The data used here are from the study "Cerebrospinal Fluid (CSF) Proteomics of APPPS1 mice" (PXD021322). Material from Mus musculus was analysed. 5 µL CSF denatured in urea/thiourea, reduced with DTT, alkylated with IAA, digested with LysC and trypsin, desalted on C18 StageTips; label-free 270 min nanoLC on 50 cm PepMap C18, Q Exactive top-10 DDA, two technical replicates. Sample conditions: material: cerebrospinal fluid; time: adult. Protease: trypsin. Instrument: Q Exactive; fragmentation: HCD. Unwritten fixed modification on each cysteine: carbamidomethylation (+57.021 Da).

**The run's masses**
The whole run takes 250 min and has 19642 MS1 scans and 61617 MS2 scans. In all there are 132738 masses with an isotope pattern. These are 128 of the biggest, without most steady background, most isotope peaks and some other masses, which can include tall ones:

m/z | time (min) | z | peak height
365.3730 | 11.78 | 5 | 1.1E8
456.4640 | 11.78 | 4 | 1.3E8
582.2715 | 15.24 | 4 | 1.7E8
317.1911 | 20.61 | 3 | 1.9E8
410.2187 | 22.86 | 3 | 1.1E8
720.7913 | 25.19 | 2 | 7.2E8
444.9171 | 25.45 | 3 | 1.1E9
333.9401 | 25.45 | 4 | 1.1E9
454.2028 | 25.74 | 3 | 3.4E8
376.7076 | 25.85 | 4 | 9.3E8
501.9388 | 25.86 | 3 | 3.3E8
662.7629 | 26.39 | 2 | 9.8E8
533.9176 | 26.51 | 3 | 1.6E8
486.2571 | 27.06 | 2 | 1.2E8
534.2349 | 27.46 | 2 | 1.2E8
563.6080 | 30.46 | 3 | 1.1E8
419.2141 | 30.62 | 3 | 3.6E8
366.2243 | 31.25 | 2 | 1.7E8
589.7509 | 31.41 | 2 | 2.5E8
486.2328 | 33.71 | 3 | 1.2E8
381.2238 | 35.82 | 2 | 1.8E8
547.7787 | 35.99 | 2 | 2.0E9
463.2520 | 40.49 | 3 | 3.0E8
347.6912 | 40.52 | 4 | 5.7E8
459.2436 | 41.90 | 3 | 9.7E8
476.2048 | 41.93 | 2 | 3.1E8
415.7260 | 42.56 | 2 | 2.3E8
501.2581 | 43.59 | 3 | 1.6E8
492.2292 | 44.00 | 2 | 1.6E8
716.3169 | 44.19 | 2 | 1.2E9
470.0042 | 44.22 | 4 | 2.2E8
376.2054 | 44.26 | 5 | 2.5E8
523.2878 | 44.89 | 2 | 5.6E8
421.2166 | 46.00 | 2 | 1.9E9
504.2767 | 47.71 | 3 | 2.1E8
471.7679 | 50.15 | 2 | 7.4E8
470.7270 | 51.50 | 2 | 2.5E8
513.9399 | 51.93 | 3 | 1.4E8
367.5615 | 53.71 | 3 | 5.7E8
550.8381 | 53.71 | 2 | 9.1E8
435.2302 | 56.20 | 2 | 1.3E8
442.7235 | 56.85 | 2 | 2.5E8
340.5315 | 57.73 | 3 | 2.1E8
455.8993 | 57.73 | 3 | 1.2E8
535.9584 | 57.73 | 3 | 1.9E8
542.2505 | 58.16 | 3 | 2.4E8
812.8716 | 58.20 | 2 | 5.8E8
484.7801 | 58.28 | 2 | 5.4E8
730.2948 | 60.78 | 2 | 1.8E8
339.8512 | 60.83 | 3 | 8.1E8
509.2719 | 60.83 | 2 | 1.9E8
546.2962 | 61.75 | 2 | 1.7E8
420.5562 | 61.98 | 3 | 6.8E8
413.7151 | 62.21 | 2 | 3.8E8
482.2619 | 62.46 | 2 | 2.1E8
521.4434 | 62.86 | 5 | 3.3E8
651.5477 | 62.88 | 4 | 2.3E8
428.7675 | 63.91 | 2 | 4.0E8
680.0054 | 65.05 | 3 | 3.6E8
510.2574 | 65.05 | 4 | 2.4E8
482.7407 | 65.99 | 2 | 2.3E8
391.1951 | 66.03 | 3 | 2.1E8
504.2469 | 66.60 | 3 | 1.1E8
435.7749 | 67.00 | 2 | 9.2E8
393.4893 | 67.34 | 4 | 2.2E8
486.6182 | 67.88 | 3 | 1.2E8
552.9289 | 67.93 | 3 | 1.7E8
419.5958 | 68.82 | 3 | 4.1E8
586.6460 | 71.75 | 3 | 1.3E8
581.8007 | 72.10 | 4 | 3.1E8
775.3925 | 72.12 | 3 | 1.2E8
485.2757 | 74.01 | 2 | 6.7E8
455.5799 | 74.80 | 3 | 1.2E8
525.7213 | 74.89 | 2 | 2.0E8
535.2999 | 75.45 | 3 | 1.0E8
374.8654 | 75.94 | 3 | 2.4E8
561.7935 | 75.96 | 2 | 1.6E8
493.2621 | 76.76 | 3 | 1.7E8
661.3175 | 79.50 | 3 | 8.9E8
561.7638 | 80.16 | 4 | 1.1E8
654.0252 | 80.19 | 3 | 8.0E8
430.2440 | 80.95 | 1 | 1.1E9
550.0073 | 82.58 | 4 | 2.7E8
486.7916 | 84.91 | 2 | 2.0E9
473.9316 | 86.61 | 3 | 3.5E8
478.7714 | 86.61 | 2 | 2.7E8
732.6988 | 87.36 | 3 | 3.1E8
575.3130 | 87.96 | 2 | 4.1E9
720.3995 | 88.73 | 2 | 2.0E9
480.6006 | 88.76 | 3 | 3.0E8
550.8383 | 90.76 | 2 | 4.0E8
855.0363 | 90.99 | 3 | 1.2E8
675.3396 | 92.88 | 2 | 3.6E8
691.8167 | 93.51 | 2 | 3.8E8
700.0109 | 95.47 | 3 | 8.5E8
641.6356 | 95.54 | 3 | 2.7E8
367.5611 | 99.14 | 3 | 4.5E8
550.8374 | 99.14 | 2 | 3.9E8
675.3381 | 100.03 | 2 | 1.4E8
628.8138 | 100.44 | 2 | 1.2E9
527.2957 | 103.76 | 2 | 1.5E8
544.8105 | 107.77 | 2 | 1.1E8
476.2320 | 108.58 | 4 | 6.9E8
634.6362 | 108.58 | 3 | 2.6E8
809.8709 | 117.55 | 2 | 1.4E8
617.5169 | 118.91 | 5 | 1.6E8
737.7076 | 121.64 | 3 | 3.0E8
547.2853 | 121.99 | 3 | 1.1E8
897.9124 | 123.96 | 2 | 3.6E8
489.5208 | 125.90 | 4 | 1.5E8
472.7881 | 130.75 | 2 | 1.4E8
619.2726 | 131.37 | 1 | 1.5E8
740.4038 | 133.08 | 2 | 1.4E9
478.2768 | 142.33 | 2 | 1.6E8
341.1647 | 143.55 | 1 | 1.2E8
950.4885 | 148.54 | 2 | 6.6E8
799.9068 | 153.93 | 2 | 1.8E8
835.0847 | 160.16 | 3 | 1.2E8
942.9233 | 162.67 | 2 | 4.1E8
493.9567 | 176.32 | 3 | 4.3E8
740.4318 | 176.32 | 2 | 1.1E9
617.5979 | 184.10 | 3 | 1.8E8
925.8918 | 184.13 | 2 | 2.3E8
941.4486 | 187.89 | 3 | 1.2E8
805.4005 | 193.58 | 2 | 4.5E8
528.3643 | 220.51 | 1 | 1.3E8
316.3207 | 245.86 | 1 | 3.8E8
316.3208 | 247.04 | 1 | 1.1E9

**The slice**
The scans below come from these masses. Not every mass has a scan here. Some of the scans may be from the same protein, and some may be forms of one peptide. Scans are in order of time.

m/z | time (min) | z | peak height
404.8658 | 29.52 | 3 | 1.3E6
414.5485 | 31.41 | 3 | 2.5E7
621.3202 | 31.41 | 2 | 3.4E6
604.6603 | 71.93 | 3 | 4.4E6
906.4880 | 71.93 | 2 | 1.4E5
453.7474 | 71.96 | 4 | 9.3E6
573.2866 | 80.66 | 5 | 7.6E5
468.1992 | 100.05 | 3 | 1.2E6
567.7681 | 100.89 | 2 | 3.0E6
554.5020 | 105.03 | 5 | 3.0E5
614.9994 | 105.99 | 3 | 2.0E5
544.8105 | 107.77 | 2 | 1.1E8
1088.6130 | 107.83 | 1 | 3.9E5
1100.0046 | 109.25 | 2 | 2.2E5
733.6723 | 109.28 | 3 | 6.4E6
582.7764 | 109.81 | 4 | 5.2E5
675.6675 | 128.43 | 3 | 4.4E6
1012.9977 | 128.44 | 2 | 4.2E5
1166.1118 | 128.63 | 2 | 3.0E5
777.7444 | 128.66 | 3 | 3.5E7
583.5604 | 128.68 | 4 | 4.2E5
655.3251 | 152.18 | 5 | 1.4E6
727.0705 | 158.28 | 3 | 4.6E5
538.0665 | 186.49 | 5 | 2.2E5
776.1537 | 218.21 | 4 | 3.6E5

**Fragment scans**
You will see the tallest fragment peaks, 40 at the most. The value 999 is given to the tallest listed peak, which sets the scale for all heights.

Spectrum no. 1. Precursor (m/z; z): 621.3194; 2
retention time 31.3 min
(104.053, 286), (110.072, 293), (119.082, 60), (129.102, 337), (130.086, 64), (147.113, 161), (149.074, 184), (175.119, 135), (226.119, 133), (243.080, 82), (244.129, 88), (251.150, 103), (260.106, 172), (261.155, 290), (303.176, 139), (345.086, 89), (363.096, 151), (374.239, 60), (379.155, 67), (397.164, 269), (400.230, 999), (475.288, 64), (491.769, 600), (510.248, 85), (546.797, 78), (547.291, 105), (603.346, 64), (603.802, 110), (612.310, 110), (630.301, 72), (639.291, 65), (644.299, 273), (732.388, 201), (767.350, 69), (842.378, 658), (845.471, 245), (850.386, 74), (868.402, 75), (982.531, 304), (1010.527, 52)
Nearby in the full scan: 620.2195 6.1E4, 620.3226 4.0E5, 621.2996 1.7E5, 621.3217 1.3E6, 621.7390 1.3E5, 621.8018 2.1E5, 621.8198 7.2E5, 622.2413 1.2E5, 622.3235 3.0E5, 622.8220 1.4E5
Rank 1: MQHLEQTLNK
Match probability: 99%
Protein: Alpha-1-antitrypsin 1-2 (Serpina1b, P22599) (or a close relative)
Marked peaks: 104.053 -> immonium M, 110.072 -> immonium H, 129.102 -> y1-H2O, 130.086 -> y1-NH3, 147.113 -> y1, 243.080 -> b2-NH3, 244.129 -> y2-NH3, 251.150 -> int. HL, 260.106 -> b2, 261.155 -> y2, 374.239 -> y3, 379.155 -> b3-H2O, 397.164 -> b3, 475.288 -> y4, 491.769 -> y8++, 510.248 -> b4, 546.797 -> y9-H2O++, 603.346 -> y5, 612.310 -> p-H2O++, 639.291 -> b5, 732.388 -> y6, 767.350 -> b6, 845.471 -> y7, 850.386 -> b7-H2O, 868.402 -> b7, 982.531 -> y8

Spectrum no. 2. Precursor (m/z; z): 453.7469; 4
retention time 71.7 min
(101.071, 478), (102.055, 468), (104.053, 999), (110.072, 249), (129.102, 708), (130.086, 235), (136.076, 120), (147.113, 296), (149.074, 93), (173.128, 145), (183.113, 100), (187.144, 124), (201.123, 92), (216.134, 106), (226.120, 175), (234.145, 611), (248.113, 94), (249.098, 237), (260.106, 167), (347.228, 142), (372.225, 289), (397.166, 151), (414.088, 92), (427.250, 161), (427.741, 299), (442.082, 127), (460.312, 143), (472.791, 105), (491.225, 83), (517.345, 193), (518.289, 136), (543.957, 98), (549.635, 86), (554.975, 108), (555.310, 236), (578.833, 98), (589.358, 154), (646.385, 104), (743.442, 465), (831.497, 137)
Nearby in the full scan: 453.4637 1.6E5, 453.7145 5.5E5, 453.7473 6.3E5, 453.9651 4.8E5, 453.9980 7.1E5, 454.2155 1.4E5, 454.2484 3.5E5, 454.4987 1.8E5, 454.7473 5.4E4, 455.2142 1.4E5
Against scan 1, the neutral mass is about 570.33 Da heavier. Recurring here: that scan's b2, b3 and y1. Moved by the same mass: scan 1's y2 to 831.497 (y7 here).
Rank 1: MQHLEQTLNKELISK
Match probability: 99%
Protein: Alpha-1-antitrypsin 1-2 (Serpina1b, P22599) (or a close relative)
Marked peaks: 101.071 -> immonium Q, 102.055 -> immonium E, 104.053 -> immonium M, 110.072 -> immonium H, 129.102 -> y1-H2O, 130.086 -> y1-NH3, 147.113 -> y1, 173.128 -> int. IS-CO, 183.113 -> int. IS-H2O, 201.123 -> int. IS, 216.134 -> y2-H2O, 234.145 -> y2, 260.106 -> b2, 347.228 -> y3, 397.166 -> b3, 460.312 -> y4, 472.791 -> y8++, 518.289 -> y13+++, 578.833 -> y10-NH3++, 589.358 -> y5, 831.497 -> y7

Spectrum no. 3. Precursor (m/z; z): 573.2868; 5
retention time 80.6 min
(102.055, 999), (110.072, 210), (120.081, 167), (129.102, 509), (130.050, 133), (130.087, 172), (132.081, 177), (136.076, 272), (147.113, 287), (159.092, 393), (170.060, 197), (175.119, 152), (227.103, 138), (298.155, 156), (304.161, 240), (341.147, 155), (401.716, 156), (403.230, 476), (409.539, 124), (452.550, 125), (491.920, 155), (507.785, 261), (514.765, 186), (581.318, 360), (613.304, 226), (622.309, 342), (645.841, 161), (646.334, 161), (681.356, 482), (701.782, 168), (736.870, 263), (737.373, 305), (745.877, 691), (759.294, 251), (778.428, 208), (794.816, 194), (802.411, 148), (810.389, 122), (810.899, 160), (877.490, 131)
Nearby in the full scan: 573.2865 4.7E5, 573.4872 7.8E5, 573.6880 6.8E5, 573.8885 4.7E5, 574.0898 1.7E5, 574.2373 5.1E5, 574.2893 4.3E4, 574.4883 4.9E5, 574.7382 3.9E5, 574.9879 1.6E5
Rank 1: WKKPFDPENTEEAEFHVDKSTTVK
Match probability: 90%
Protein: Alpha-1-antitrypsin 1-2 (Serpina1b, P22599)
Marked peaks: 102.055 -> immonium E, 110.072 -> immonium H, 120.081 -> immonium F, 129.102 -> y1-H2O, 130.087 -> y1-NH3, 147.113 -> y1, 159.092 -> immonium W, 227.103 -> int. PE, 298.155 -> b2-NH3, 341.147 -> int. PEN, 401.716 -> b6++, 507.785 -> y9++, 514.765 -> b8++, 581.318 -> y10++, 613.304 -> b10-H2O++, 622.309 -> b10++, 645.841 -> y11++, 681.356 -> y12++, 736.870 -> y13-H2O++, 737.373 -> y13-NH3++, 745.877 -> y13++, 778.428 -> y7, 802.411 -> b6, 810.389 -> y14++, 877.490 -> y8

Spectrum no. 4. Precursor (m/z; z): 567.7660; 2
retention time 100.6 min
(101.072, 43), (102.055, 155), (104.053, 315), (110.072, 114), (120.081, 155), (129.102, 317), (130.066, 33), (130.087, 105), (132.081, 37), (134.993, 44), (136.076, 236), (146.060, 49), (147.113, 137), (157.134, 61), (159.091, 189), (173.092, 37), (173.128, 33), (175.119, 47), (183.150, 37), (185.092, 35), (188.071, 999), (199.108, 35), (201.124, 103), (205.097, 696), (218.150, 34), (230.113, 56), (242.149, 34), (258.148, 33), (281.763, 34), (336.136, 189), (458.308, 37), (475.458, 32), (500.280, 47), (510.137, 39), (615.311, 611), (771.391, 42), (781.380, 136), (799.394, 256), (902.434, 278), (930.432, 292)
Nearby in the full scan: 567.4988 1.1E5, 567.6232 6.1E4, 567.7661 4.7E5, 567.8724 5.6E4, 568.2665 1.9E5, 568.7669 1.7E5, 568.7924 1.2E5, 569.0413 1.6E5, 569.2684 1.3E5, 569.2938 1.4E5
Rank 1: TRLEDPSMW
Match probability: 99%
Protein: Pro-neuropeptide Y (Npy, P57774)
Marked peaks: 102.055 -> immonium E, 104.053 -> immonium M, 159.091 -> immonium W, 185.092 -> int. PS, 205.097 -> y1, 336.136 -> y2, 500.280 -> b4, 615.311 -> b5, 781.380 -> b7-H2O, 799.394 -> b7, 902.434 -> a8, 930.432 -> b8

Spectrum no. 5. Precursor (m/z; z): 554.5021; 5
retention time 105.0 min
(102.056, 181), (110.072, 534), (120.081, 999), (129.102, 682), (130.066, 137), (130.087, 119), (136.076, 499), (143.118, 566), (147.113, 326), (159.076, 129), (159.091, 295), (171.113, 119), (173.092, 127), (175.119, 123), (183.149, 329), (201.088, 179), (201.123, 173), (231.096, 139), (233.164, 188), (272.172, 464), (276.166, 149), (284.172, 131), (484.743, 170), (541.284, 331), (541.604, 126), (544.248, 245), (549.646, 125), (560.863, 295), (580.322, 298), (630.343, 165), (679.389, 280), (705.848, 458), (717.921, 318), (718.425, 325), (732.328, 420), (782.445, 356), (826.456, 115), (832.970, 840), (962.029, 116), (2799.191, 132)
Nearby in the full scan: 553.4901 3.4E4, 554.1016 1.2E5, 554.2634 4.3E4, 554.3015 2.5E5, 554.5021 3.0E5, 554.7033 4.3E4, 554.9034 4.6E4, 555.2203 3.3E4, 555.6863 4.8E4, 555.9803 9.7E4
Rank 1: IFNNGADLSGITEENAPLKLSKAVHK at M+2
Match probability: 85%
Protein: Alpha-1-antitrypsin 1-2 (Serpina1b, P22599) (or a close relative)
Marked peaks: 102.056 -> immonium E, 110.072 -> immonium H, 120.081 -> immonium F, 129.102 -> y1-H2O, 130.087 -> y1-NH3, 147.113 -> y1, 233.164 -> a2, 284.172 -> y2, 560.863 -> y10++, 717.921 -> y13++, 718.425 -> y13++ M+1, 732.328 -> b7, 782.445 -> y14++, 832.970 -> y15++

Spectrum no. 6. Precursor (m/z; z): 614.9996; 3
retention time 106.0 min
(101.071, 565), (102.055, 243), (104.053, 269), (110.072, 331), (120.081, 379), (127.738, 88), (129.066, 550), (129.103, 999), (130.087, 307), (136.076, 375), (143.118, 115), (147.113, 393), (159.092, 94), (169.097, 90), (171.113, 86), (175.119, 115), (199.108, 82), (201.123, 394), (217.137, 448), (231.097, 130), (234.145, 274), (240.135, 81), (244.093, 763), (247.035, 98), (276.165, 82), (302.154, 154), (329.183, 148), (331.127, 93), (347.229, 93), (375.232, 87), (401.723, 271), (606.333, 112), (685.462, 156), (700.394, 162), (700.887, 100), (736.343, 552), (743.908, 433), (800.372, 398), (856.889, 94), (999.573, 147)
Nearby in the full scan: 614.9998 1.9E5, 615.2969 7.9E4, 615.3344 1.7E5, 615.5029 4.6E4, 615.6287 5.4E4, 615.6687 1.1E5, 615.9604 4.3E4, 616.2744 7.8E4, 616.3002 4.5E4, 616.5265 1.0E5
Rank 1: GADLSGITEENAPLKLSK
Match probability: 99%
Protein: Alpha-1-antitrypsin 1-2 (Serpina1b, P22599) (or a close relative)
Marked peaks: 101.071 -> a2, 102.055 -> immonium E, 129.066 -> b2, 129.103 -> y1-H2O, 130.087 -> y1-NH3, 147.113 -> y1, 234.145 -> y2, 244.093 -> b3, 347.229 -> y3, 606.333 -> y11-H2O++, 685.462 -> y6, 700.394 -> y13++, 743.908 -> y14++

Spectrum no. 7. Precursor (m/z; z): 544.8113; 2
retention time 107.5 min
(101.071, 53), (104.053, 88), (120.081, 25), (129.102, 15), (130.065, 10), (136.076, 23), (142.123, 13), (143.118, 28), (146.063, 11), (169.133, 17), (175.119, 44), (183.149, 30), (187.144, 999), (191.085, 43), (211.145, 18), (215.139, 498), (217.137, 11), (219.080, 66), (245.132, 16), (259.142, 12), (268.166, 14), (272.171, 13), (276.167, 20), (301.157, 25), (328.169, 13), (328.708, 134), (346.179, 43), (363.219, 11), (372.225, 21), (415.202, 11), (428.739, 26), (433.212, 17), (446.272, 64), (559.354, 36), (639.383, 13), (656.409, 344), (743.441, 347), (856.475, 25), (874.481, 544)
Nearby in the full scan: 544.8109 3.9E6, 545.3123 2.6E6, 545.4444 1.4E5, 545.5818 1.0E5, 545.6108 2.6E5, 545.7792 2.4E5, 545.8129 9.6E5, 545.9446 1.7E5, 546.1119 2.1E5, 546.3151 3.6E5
Rank 1: TLMSPLGITR
Match probability: 99%
Protein: Alpha-1-antitrypsin 1-2 (Serpina1b, P22599) (or a close relative)
Marked peaks: 104.053 -> immonium M, 175.119 -> y1, 183.149 -> int. PL-CO, 187.144 -> a2, 191.085 -> int. MS-CO, 211.145 -> int. PL, 215.139 -> b2, 217.137 -> int. LM-CO, 219.080 -> int. MS, 245.132 -> int. LM, 259.142 -> y2-NH3, 268.166 -> int. PLG, 276.167 -> y2, 328.169 -> b3-H2O, 328.708 -> y6++, 346.179 -> b3, 363.219 -> y7-H2O++, 372.225 -> y7++, 415.202 -> b4-H2O, 428.739 -> y8-H2O++, 433.212 -> b4, 446.272 -> y4, 559.354 -> y5, 639.383 -> y6-NH3, 656.409 -> y6, 743.441 -> y7, 856.475 -> y8-H2O, 874.481 -> y8

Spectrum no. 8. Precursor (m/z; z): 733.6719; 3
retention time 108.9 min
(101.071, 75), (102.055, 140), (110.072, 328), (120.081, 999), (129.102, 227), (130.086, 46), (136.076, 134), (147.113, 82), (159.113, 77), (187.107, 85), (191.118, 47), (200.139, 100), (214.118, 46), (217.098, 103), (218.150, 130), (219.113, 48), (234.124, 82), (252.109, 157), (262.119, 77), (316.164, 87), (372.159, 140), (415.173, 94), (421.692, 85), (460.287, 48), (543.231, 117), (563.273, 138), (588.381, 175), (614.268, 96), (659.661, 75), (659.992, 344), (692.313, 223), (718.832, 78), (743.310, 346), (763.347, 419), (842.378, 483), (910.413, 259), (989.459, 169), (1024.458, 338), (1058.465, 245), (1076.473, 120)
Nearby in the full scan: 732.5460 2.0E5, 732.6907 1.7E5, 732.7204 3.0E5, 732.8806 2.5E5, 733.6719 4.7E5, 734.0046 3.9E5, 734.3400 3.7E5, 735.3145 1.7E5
Rank 1: NHYQAEVFSVNFAESEEAK
Match probability: 99%
Protein: Alpha-1-antitrypsin 1-2 (Serpina1b, P22599) (or a close relative)
Marked peaks: 101.071 -> immonium Q, 102.055 -> immonium E, 110.072 -> immonium H, 120.081 -> immonium F, 129.102 -> y1-H2O, 130.086 -> y1-NH3, 136.076 -> immonium Y, 147.113 -> y1, 159.113 -> int. SV-CO, 187.107 -> int. SV, 191.118 -> int. FA-CO, 200.139 -> y2-H2O, 214.118 -> int. VN, 218.150 -> y2, 219.113 -> int. FA, 234.124 -> int. NF-CO, 252.109 -> b2, 262.119 -> int. NF, 372.159 -> b6++, 415.173 -> b3, 421.692 -> b7++, 543.231 -> b4, 614.268 -> b5, 692.313 -> y6, 718.832 -> b12++, 743.310 -> b6, 763.347 -> y7, 842.378 -> b7, 910.413 -> y8, 1024.458 -> y9, 1058.465 -> b9-H2O, 1076.473 -> b9

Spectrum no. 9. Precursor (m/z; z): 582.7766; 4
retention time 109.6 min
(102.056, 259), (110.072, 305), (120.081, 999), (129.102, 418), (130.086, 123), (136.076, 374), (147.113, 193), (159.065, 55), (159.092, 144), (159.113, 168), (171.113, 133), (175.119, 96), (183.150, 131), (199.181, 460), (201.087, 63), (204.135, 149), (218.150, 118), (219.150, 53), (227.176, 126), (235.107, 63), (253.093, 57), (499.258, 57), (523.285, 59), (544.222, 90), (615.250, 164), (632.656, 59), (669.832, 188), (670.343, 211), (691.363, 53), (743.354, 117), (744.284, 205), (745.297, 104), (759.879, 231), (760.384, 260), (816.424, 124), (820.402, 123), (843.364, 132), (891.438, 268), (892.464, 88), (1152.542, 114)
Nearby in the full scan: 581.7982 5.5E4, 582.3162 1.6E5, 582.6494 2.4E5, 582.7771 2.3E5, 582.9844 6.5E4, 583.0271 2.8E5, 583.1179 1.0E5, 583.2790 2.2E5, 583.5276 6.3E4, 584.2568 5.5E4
Rank 1: N[+0.9840]HYQAEVFSVNFAESEEAKK
Match probability: 98%
Protein: Alpha-1-antitrypsin 1-2 (Serpina1b, P22599) (or a close relative)
Marked peaks: 102.056 -> immonium E, 110.072 -> immonium H, 120.081 -> immonium F, 129.102 -> y1-H2O, 130.086 -> y1-NH3, 136.076 -> immonium Y, 147.113 -> y1, 201.087 -> int. AE, 235.107 -> int. FS, 253.093 -> b2, 544.222 -> b4, 615.250 -> b5, 669.832 -> y12++, 691.363 -> y6, 743.354 -> y13++, 744.284 -> b6, 820.402 -> y7, 843.364 -> b7, 891.438 -> y8, 1152.542 -> y10

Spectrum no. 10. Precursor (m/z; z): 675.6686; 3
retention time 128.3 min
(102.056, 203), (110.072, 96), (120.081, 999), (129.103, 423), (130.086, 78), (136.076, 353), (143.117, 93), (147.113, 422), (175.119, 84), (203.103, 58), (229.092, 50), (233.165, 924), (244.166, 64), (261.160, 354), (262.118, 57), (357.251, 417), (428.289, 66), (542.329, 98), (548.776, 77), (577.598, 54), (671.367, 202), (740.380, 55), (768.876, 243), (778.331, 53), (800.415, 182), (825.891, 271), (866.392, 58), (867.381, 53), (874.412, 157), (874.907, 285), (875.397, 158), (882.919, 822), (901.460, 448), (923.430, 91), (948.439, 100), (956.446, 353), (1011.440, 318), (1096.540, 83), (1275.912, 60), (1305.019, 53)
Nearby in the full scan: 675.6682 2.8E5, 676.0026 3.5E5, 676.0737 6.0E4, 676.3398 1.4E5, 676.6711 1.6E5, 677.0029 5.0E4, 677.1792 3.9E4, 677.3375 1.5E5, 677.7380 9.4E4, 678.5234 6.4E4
Rank 1: IFNNGADLSGITEENAPLK + a sodium ion in place of a proton (+21.982 Da) (site open)
Match probability: 90%
Protein: Alpha-1-antitrypsin 1-2 (Serpina1b, P22599) (or a close relative)
Marked peaks: 102.056 -> immonium E, 120.081 -> immonium F, 129.103 -> y1-H2O, 130.086 -> y1-NH3, 147.113 -> y1, 229.092 -> int. NN, 233.165 -> a2, 261.160 -> b2, 262.118 -> int. FN, 357.251 -> y3, 428.289 -> y4, 542.329 -> y5, 671.367 -> y6, 740.380 -> y14++, 768.876 -> y15++, 800.415 -> y7, 825.891 -> y16++, 867.381 -> b8, 874.412 -> y17-NH3++, 874.907 -> y17-NH3++ M+1, 882.919 -> y17++, 901.460 -> y8, 956.446 -> y18++, 1011.440 -> b10

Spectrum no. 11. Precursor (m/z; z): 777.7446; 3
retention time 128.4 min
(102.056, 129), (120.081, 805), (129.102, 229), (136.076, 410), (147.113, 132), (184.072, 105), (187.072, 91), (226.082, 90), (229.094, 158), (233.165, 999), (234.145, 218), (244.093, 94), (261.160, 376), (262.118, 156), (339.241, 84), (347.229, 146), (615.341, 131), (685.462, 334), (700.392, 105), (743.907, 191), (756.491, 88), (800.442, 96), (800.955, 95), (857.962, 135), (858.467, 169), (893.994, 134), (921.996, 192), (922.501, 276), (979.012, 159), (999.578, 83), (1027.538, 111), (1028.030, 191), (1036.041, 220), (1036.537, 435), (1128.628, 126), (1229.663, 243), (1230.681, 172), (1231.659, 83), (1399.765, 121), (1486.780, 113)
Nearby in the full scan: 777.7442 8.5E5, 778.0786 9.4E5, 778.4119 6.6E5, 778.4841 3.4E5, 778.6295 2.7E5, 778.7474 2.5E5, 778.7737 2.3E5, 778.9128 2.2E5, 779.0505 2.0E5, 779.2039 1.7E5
Compared with scan 6, the neutral mass is about 488.23 Da heavier. Recurring here: that scan's y1, y2, y3, y6, y13++ and y14++.
Rank 1: IFNNGADLSGITEENAPLKLSK
Match probability: 99%
Protein: Alpha-1-antitrypsin 1-2 (Serpina1b, P22599) (or a close relative)
Marked peaks: 102.056 -> immonium E, 120.081 -> immonium F, 129.102 -> y1-H2O, 147.113 -> y1, 187.072 -> int. AD, 226.082 -> int. EN-H2O, 229.094 -> int. NN, 233.165 -> a2, 234.145 -> y2, 244.093 -> int. EN, 261.160 -> b2, 262.118 -> int. FN, 339.241 -> int. PLK, 347.229 -> y3, 615.341 -> y11++, 685.462 -> y6, 700.392 -> y13++, 743.907 -> y14++, 756.491 -> y7, 800.442 -> y15++, 857.962 -> y16++, 858.467 -> y16++ M+1, 921.996 -> y18++, 922.501 -> y18++ M+1, 979.012 -> y19++, 999.578 -> y9, 1027.538 -> y20-NH3++, 1036.041 -> y20++, 1036.537 -> y20++ M+1, 1128.628 -> y10, 1229.663 -> y11, 1399.765 -> y13

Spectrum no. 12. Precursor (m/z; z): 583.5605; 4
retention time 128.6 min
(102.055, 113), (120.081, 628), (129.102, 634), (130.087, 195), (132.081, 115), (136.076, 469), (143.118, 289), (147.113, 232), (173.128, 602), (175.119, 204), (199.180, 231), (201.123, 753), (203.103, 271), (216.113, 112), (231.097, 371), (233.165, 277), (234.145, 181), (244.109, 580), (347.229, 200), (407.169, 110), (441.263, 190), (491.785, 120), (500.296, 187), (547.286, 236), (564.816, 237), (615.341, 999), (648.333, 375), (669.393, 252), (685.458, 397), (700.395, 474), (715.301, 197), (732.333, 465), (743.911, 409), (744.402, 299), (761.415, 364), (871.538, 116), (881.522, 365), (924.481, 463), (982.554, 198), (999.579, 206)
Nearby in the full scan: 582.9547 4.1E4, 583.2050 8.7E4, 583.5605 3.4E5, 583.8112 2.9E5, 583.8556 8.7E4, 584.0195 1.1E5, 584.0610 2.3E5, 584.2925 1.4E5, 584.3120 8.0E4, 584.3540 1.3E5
Same neutral mass as scan 11, in a different charge state and at about the same time. Shared peaks include that scan's y1, y2, y3, y6, y9, y11++, y13++ and y14++.
Rank 1: IFNNGADLSGITEENAPLKLSK
Match probability: 90%
Protein: Alpha-1-antitrypsin 1-2 (Serpina1b, P22599) (or a close relative)
Marked peaks: 102.055 -> immonium E, 120.081 -> immonium F, 129.102 -> y1-H2O, 130.087 -> y1-NH3, 147.113 -> y1, 173.128 -> int. LS-CO, 201.123 -> int. LS, 203.103 -> int. TE-CO, 231.097 -> int. TE, 233.165 -> a2, 234.145 -> y2, 347.229 -> y3, 491.785 -> y9-NH3++, 500.296 -> y9++, 564.816 -> y10++, 615.341 -> y11++, 685.458 -> y6, 700.395 -> y13++, 715.301 -> b7-NH3, 732.333 -> b7, 743.911 -> y14++, 982.554 -> y9-NH3, 999.579 -> y9

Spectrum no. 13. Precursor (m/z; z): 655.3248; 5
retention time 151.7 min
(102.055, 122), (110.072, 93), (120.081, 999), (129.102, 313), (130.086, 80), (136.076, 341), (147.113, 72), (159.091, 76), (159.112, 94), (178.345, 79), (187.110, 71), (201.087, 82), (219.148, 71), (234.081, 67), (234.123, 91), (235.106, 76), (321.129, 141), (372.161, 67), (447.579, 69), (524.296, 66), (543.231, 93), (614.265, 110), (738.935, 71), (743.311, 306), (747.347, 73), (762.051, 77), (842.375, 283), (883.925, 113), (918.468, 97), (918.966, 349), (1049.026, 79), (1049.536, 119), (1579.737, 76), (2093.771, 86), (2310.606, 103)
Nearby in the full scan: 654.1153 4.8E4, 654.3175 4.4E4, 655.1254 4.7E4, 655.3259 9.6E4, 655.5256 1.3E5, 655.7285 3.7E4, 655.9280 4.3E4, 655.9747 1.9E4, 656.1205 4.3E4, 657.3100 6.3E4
Rank 1: NHYQAEVFSVNFAESEEAKKVINDFVEK at M+1
Match probability: 85%
Protein: Alpha-1-antitrypsin 1-2 (Serpina1b, P22599) (or a close relative)
Marked peaks: 102.055 -> immonium E, 110.072 -> immonium H, 120.081 -> immonium F, 129.102 -> y1-H2O, 130.086 -> y1-NH3, 136.076 -> immonium Y, 147.113 -> y1, 201.087 -> int. AE, 235.106 -> int. FS, 372.161 -> b6++, 543.231 -> b4, 614.265 -> b5, 743.311 -> b6, 842.375 -> b7, 918.468 -> y16++, 918.966 -> y16++ M+1, 1049.026 -> y18++, 1049.536 -> y18++ M+1

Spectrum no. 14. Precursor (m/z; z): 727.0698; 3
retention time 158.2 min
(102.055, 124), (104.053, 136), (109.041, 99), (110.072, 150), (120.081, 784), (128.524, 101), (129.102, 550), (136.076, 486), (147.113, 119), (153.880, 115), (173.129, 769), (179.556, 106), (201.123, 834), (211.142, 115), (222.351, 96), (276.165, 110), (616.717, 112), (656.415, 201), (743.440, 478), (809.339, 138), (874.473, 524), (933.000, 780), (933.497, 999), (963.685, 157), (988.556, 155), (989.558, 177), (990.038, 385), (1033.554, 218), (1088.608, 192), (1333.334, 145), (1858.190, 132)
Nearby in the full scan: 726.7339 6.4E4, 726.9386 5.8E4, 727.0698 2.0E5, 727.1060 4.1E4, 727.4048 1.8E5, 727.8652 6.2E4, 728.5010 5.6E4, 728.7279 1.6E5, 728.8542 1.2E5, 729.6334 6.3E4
Relative to scan 7, this peptide measures about 1090.58 Da heavier. Shared peaks include scan 7's y2, y6, y7 and y8.
Rank 1: LSISGDYNLKTLMSPLGITR
Match probability: 90%
Protein: Alpha-1-antitrypsin 1-2 (Serpina1b, P22599)
Marked peaks: 104.053 -> immonium M, 136.076 -> immonium Y, 173.129 -> a2, 201.123 -> b2, 276.165 -> y2, 656.415 -> y6, 743.440 -> y7, 874.473 -> y8, 933.497 -> y17++, 990.038 -> y18++, 1033.554 -> y19++, 1088.608 -> y10

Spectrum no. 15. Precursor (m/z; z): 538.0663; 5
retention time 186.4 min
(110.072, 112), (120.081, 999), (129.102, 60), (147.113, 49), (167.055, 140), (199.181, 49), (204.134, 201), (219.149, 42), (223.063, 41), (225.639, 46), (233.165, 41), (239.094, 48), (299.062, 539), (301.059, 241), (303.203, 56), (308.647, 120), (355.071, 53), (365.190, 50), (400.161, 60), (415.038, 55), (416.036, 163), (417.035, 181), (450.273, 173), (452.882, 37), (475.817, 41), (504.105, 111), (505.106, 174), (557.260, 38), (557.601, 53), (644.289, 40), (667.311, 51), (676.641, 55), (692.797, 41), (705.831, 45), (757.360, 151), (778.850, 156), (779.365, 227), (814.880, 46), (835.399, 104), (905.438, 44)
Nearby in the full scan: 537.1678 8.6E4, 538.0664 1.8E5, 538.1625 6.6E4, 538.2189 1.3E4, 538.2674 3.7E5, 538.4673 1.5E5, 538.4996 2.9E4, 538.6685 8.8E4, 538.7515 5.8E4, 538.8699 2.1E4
Rank 1: FDHPFLFIIFEEHTQSPIFVGK and a calcium ion in place of two protons (+37.947 Da), position not fixed by the fragments
Match probability: 20%
Runners-up: FDHPFLFIIFEEHTQSPLFVGK, carrying a calcium ion in place of two protons (+37.947 Da) at an undetermined site, 20%
The sequence fits with Ile and with Leu.
Protein: Alpha-1-antitrypsin 1-2 (Serpina1b, P22599) (or a close relative), if the peptide is right
Marked peaks, taking the likeliest candidate: 110.072 -> immonium H, 120.081 -> immonium F, 129.102 -> y1-H2O, 147.113 -> y1, 204.134 -> y2, 225.639 -> y4++, 303.203 -> y3, 400.161 -> b3, 450.273 -> y4, 557.260 -> y14+++, 644.289 -> b5, 757.360 -> b6, 778.850 -> y13++, 835.399 -> y14++

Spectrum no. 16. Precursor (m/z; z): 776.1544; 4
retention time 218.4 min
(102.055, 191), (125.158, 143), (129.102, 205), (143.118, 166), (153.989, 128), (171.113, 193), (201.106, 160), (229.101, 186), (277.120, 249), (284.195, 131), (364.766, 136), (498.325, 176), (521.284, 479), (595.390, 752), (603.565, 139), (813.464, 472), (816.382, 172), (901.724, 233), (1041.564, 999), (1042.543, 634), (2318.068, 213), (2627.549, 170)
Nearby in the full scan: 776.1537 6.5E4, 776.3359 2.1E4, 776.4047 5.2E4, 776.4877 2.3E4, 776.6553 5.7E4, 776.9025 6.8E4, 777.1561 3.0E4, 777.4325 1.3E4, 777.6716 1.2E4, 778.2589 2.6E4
Rank 1: AVLTIDETGTEAAAATVFEAVPMSMPPILR
Match probability: 60%
Protein: Alpha-1-antitrypsin 1-2 (Serpina1b, P22599), if the peptide is right
Marked peaks: 102.055 -> immonium E, 143.118 -> a2, 171.113 -> b2, 201.106 -> int. PM-CO, 229.101 -> int. PM, 277.120 -> int. FE, 284.195 -> b3, 498.325 -> b5, 521.284 -> y9++, 595.390 -> y5, 813.464 -> y7, 1041.564 -> y9, 1042.543 -> y20-NH3++

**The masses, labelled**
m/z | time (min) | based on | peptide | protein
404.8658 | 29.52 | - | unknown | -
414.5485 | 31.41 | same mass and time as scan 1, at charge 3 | MQHLEQTLNK | Serpina1b (or a close relative)
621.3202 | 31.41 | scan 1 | MQHLEQTLNK | Serpina1b (or a close relative)
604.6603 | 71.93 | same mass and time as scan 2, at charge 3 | MQHLEQTLNKELISK | Serpina1b (or a close relative)
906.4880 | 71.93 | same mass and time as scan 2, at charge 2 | MQHLEQTLNKELISK | Serpina1b (or a close relative)
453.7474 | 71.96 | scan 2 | MQHLEQTLNKELISK | Serpina1b (or a close relative)
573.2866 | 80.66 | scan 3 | WKKPFDPENTEEAEFHVDKSTTVK | Serpina1b
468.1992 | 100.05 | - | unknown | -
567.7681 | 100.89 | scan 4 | TRLEDPSMW | Npy
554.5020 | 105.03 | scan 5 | IFNNGADLSGITEENAPLKLSKAVHK at M+2 | Serpina1b (or a close relative)
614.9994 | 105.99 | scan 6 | GADLSGITEENAPLKLSK | Serpina1b (or a close relative)
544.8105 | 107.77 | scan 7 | TLMSPLGITR | Serpina1b (or a close relative)
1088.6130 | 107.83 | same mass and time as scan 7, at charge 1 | TLMSPLGITR | Serpina1b (or a close relative)
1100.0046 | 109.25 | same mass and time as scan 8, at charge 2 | NHYQAEVFSVNFAESEEAK | Serpina1b (or a close relative)
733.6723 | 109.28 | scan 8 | NHYQAEVFSVNFAESEEAK | Serpina1b (or a close relative)
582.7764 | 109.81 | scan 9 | N[+0.9840]HYQAEVFSVNFAESEEAKK | Serpina1b (or a close relative)
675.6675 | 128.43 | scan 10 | IFNNGADLSGITEENAPLK and a sodium ion in place of a proton (+21.982 Da), position not fixed by the fragments | Serpina1b (or a close relative)
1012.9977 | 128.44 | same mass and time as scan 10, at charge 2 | IFNNGADLSGITEENAPLK with a sodium ion in place of a proton (+21.982 Da) (unlocalised) | Serpina1b (or a close relative)
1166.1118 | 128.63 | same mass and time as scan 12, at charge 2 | IFNNGADLSGITEENAPLKLSK | Serpina1b (or a close relative)
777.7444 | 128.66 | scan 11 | IFNNGADLSGITEENAPLKLSK | Serpina1b (or a close relative)
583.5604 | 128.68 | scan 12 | IFNNGADLSGITEENAPLKLSK | Serpina1b (or a close relative)
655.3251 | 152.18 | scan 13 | NHYQAEVFSVNFAESEEAKKVINDFVEK at M+1 | Serpina1b (or a close relative)
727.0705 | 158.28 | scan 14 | LSISGDYNLKTLMSPLGITR | Serpina1b
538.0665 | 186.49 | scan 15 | FDHPFLFIIFEEHTQSPIFVGK + a calcium ion in place of two protons (+37.947 Da) (site open) (only a guess) | Serpina1b (or a close relative), if the peptide is right
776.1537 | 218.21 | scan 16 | AVLTIDETGTEAAAATVFEAVPMSMPPILR (uncertain) | Serpina1b, if the peptide is right

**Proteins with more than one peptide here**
- Scans 1, 2, 3, 5, 6, 7, 8, 9, 10, 11, 12, 13 and 14: 12 peptides of Alpha-1-antitrypsin 1-2 (Serpina1b, P22599). These scans cover residues 154-181, 212-235, 278-292 and 309-354 of its 413 residues. 10 of the peptides could also come from a close relative. Scans 15 and 16 may belong here too.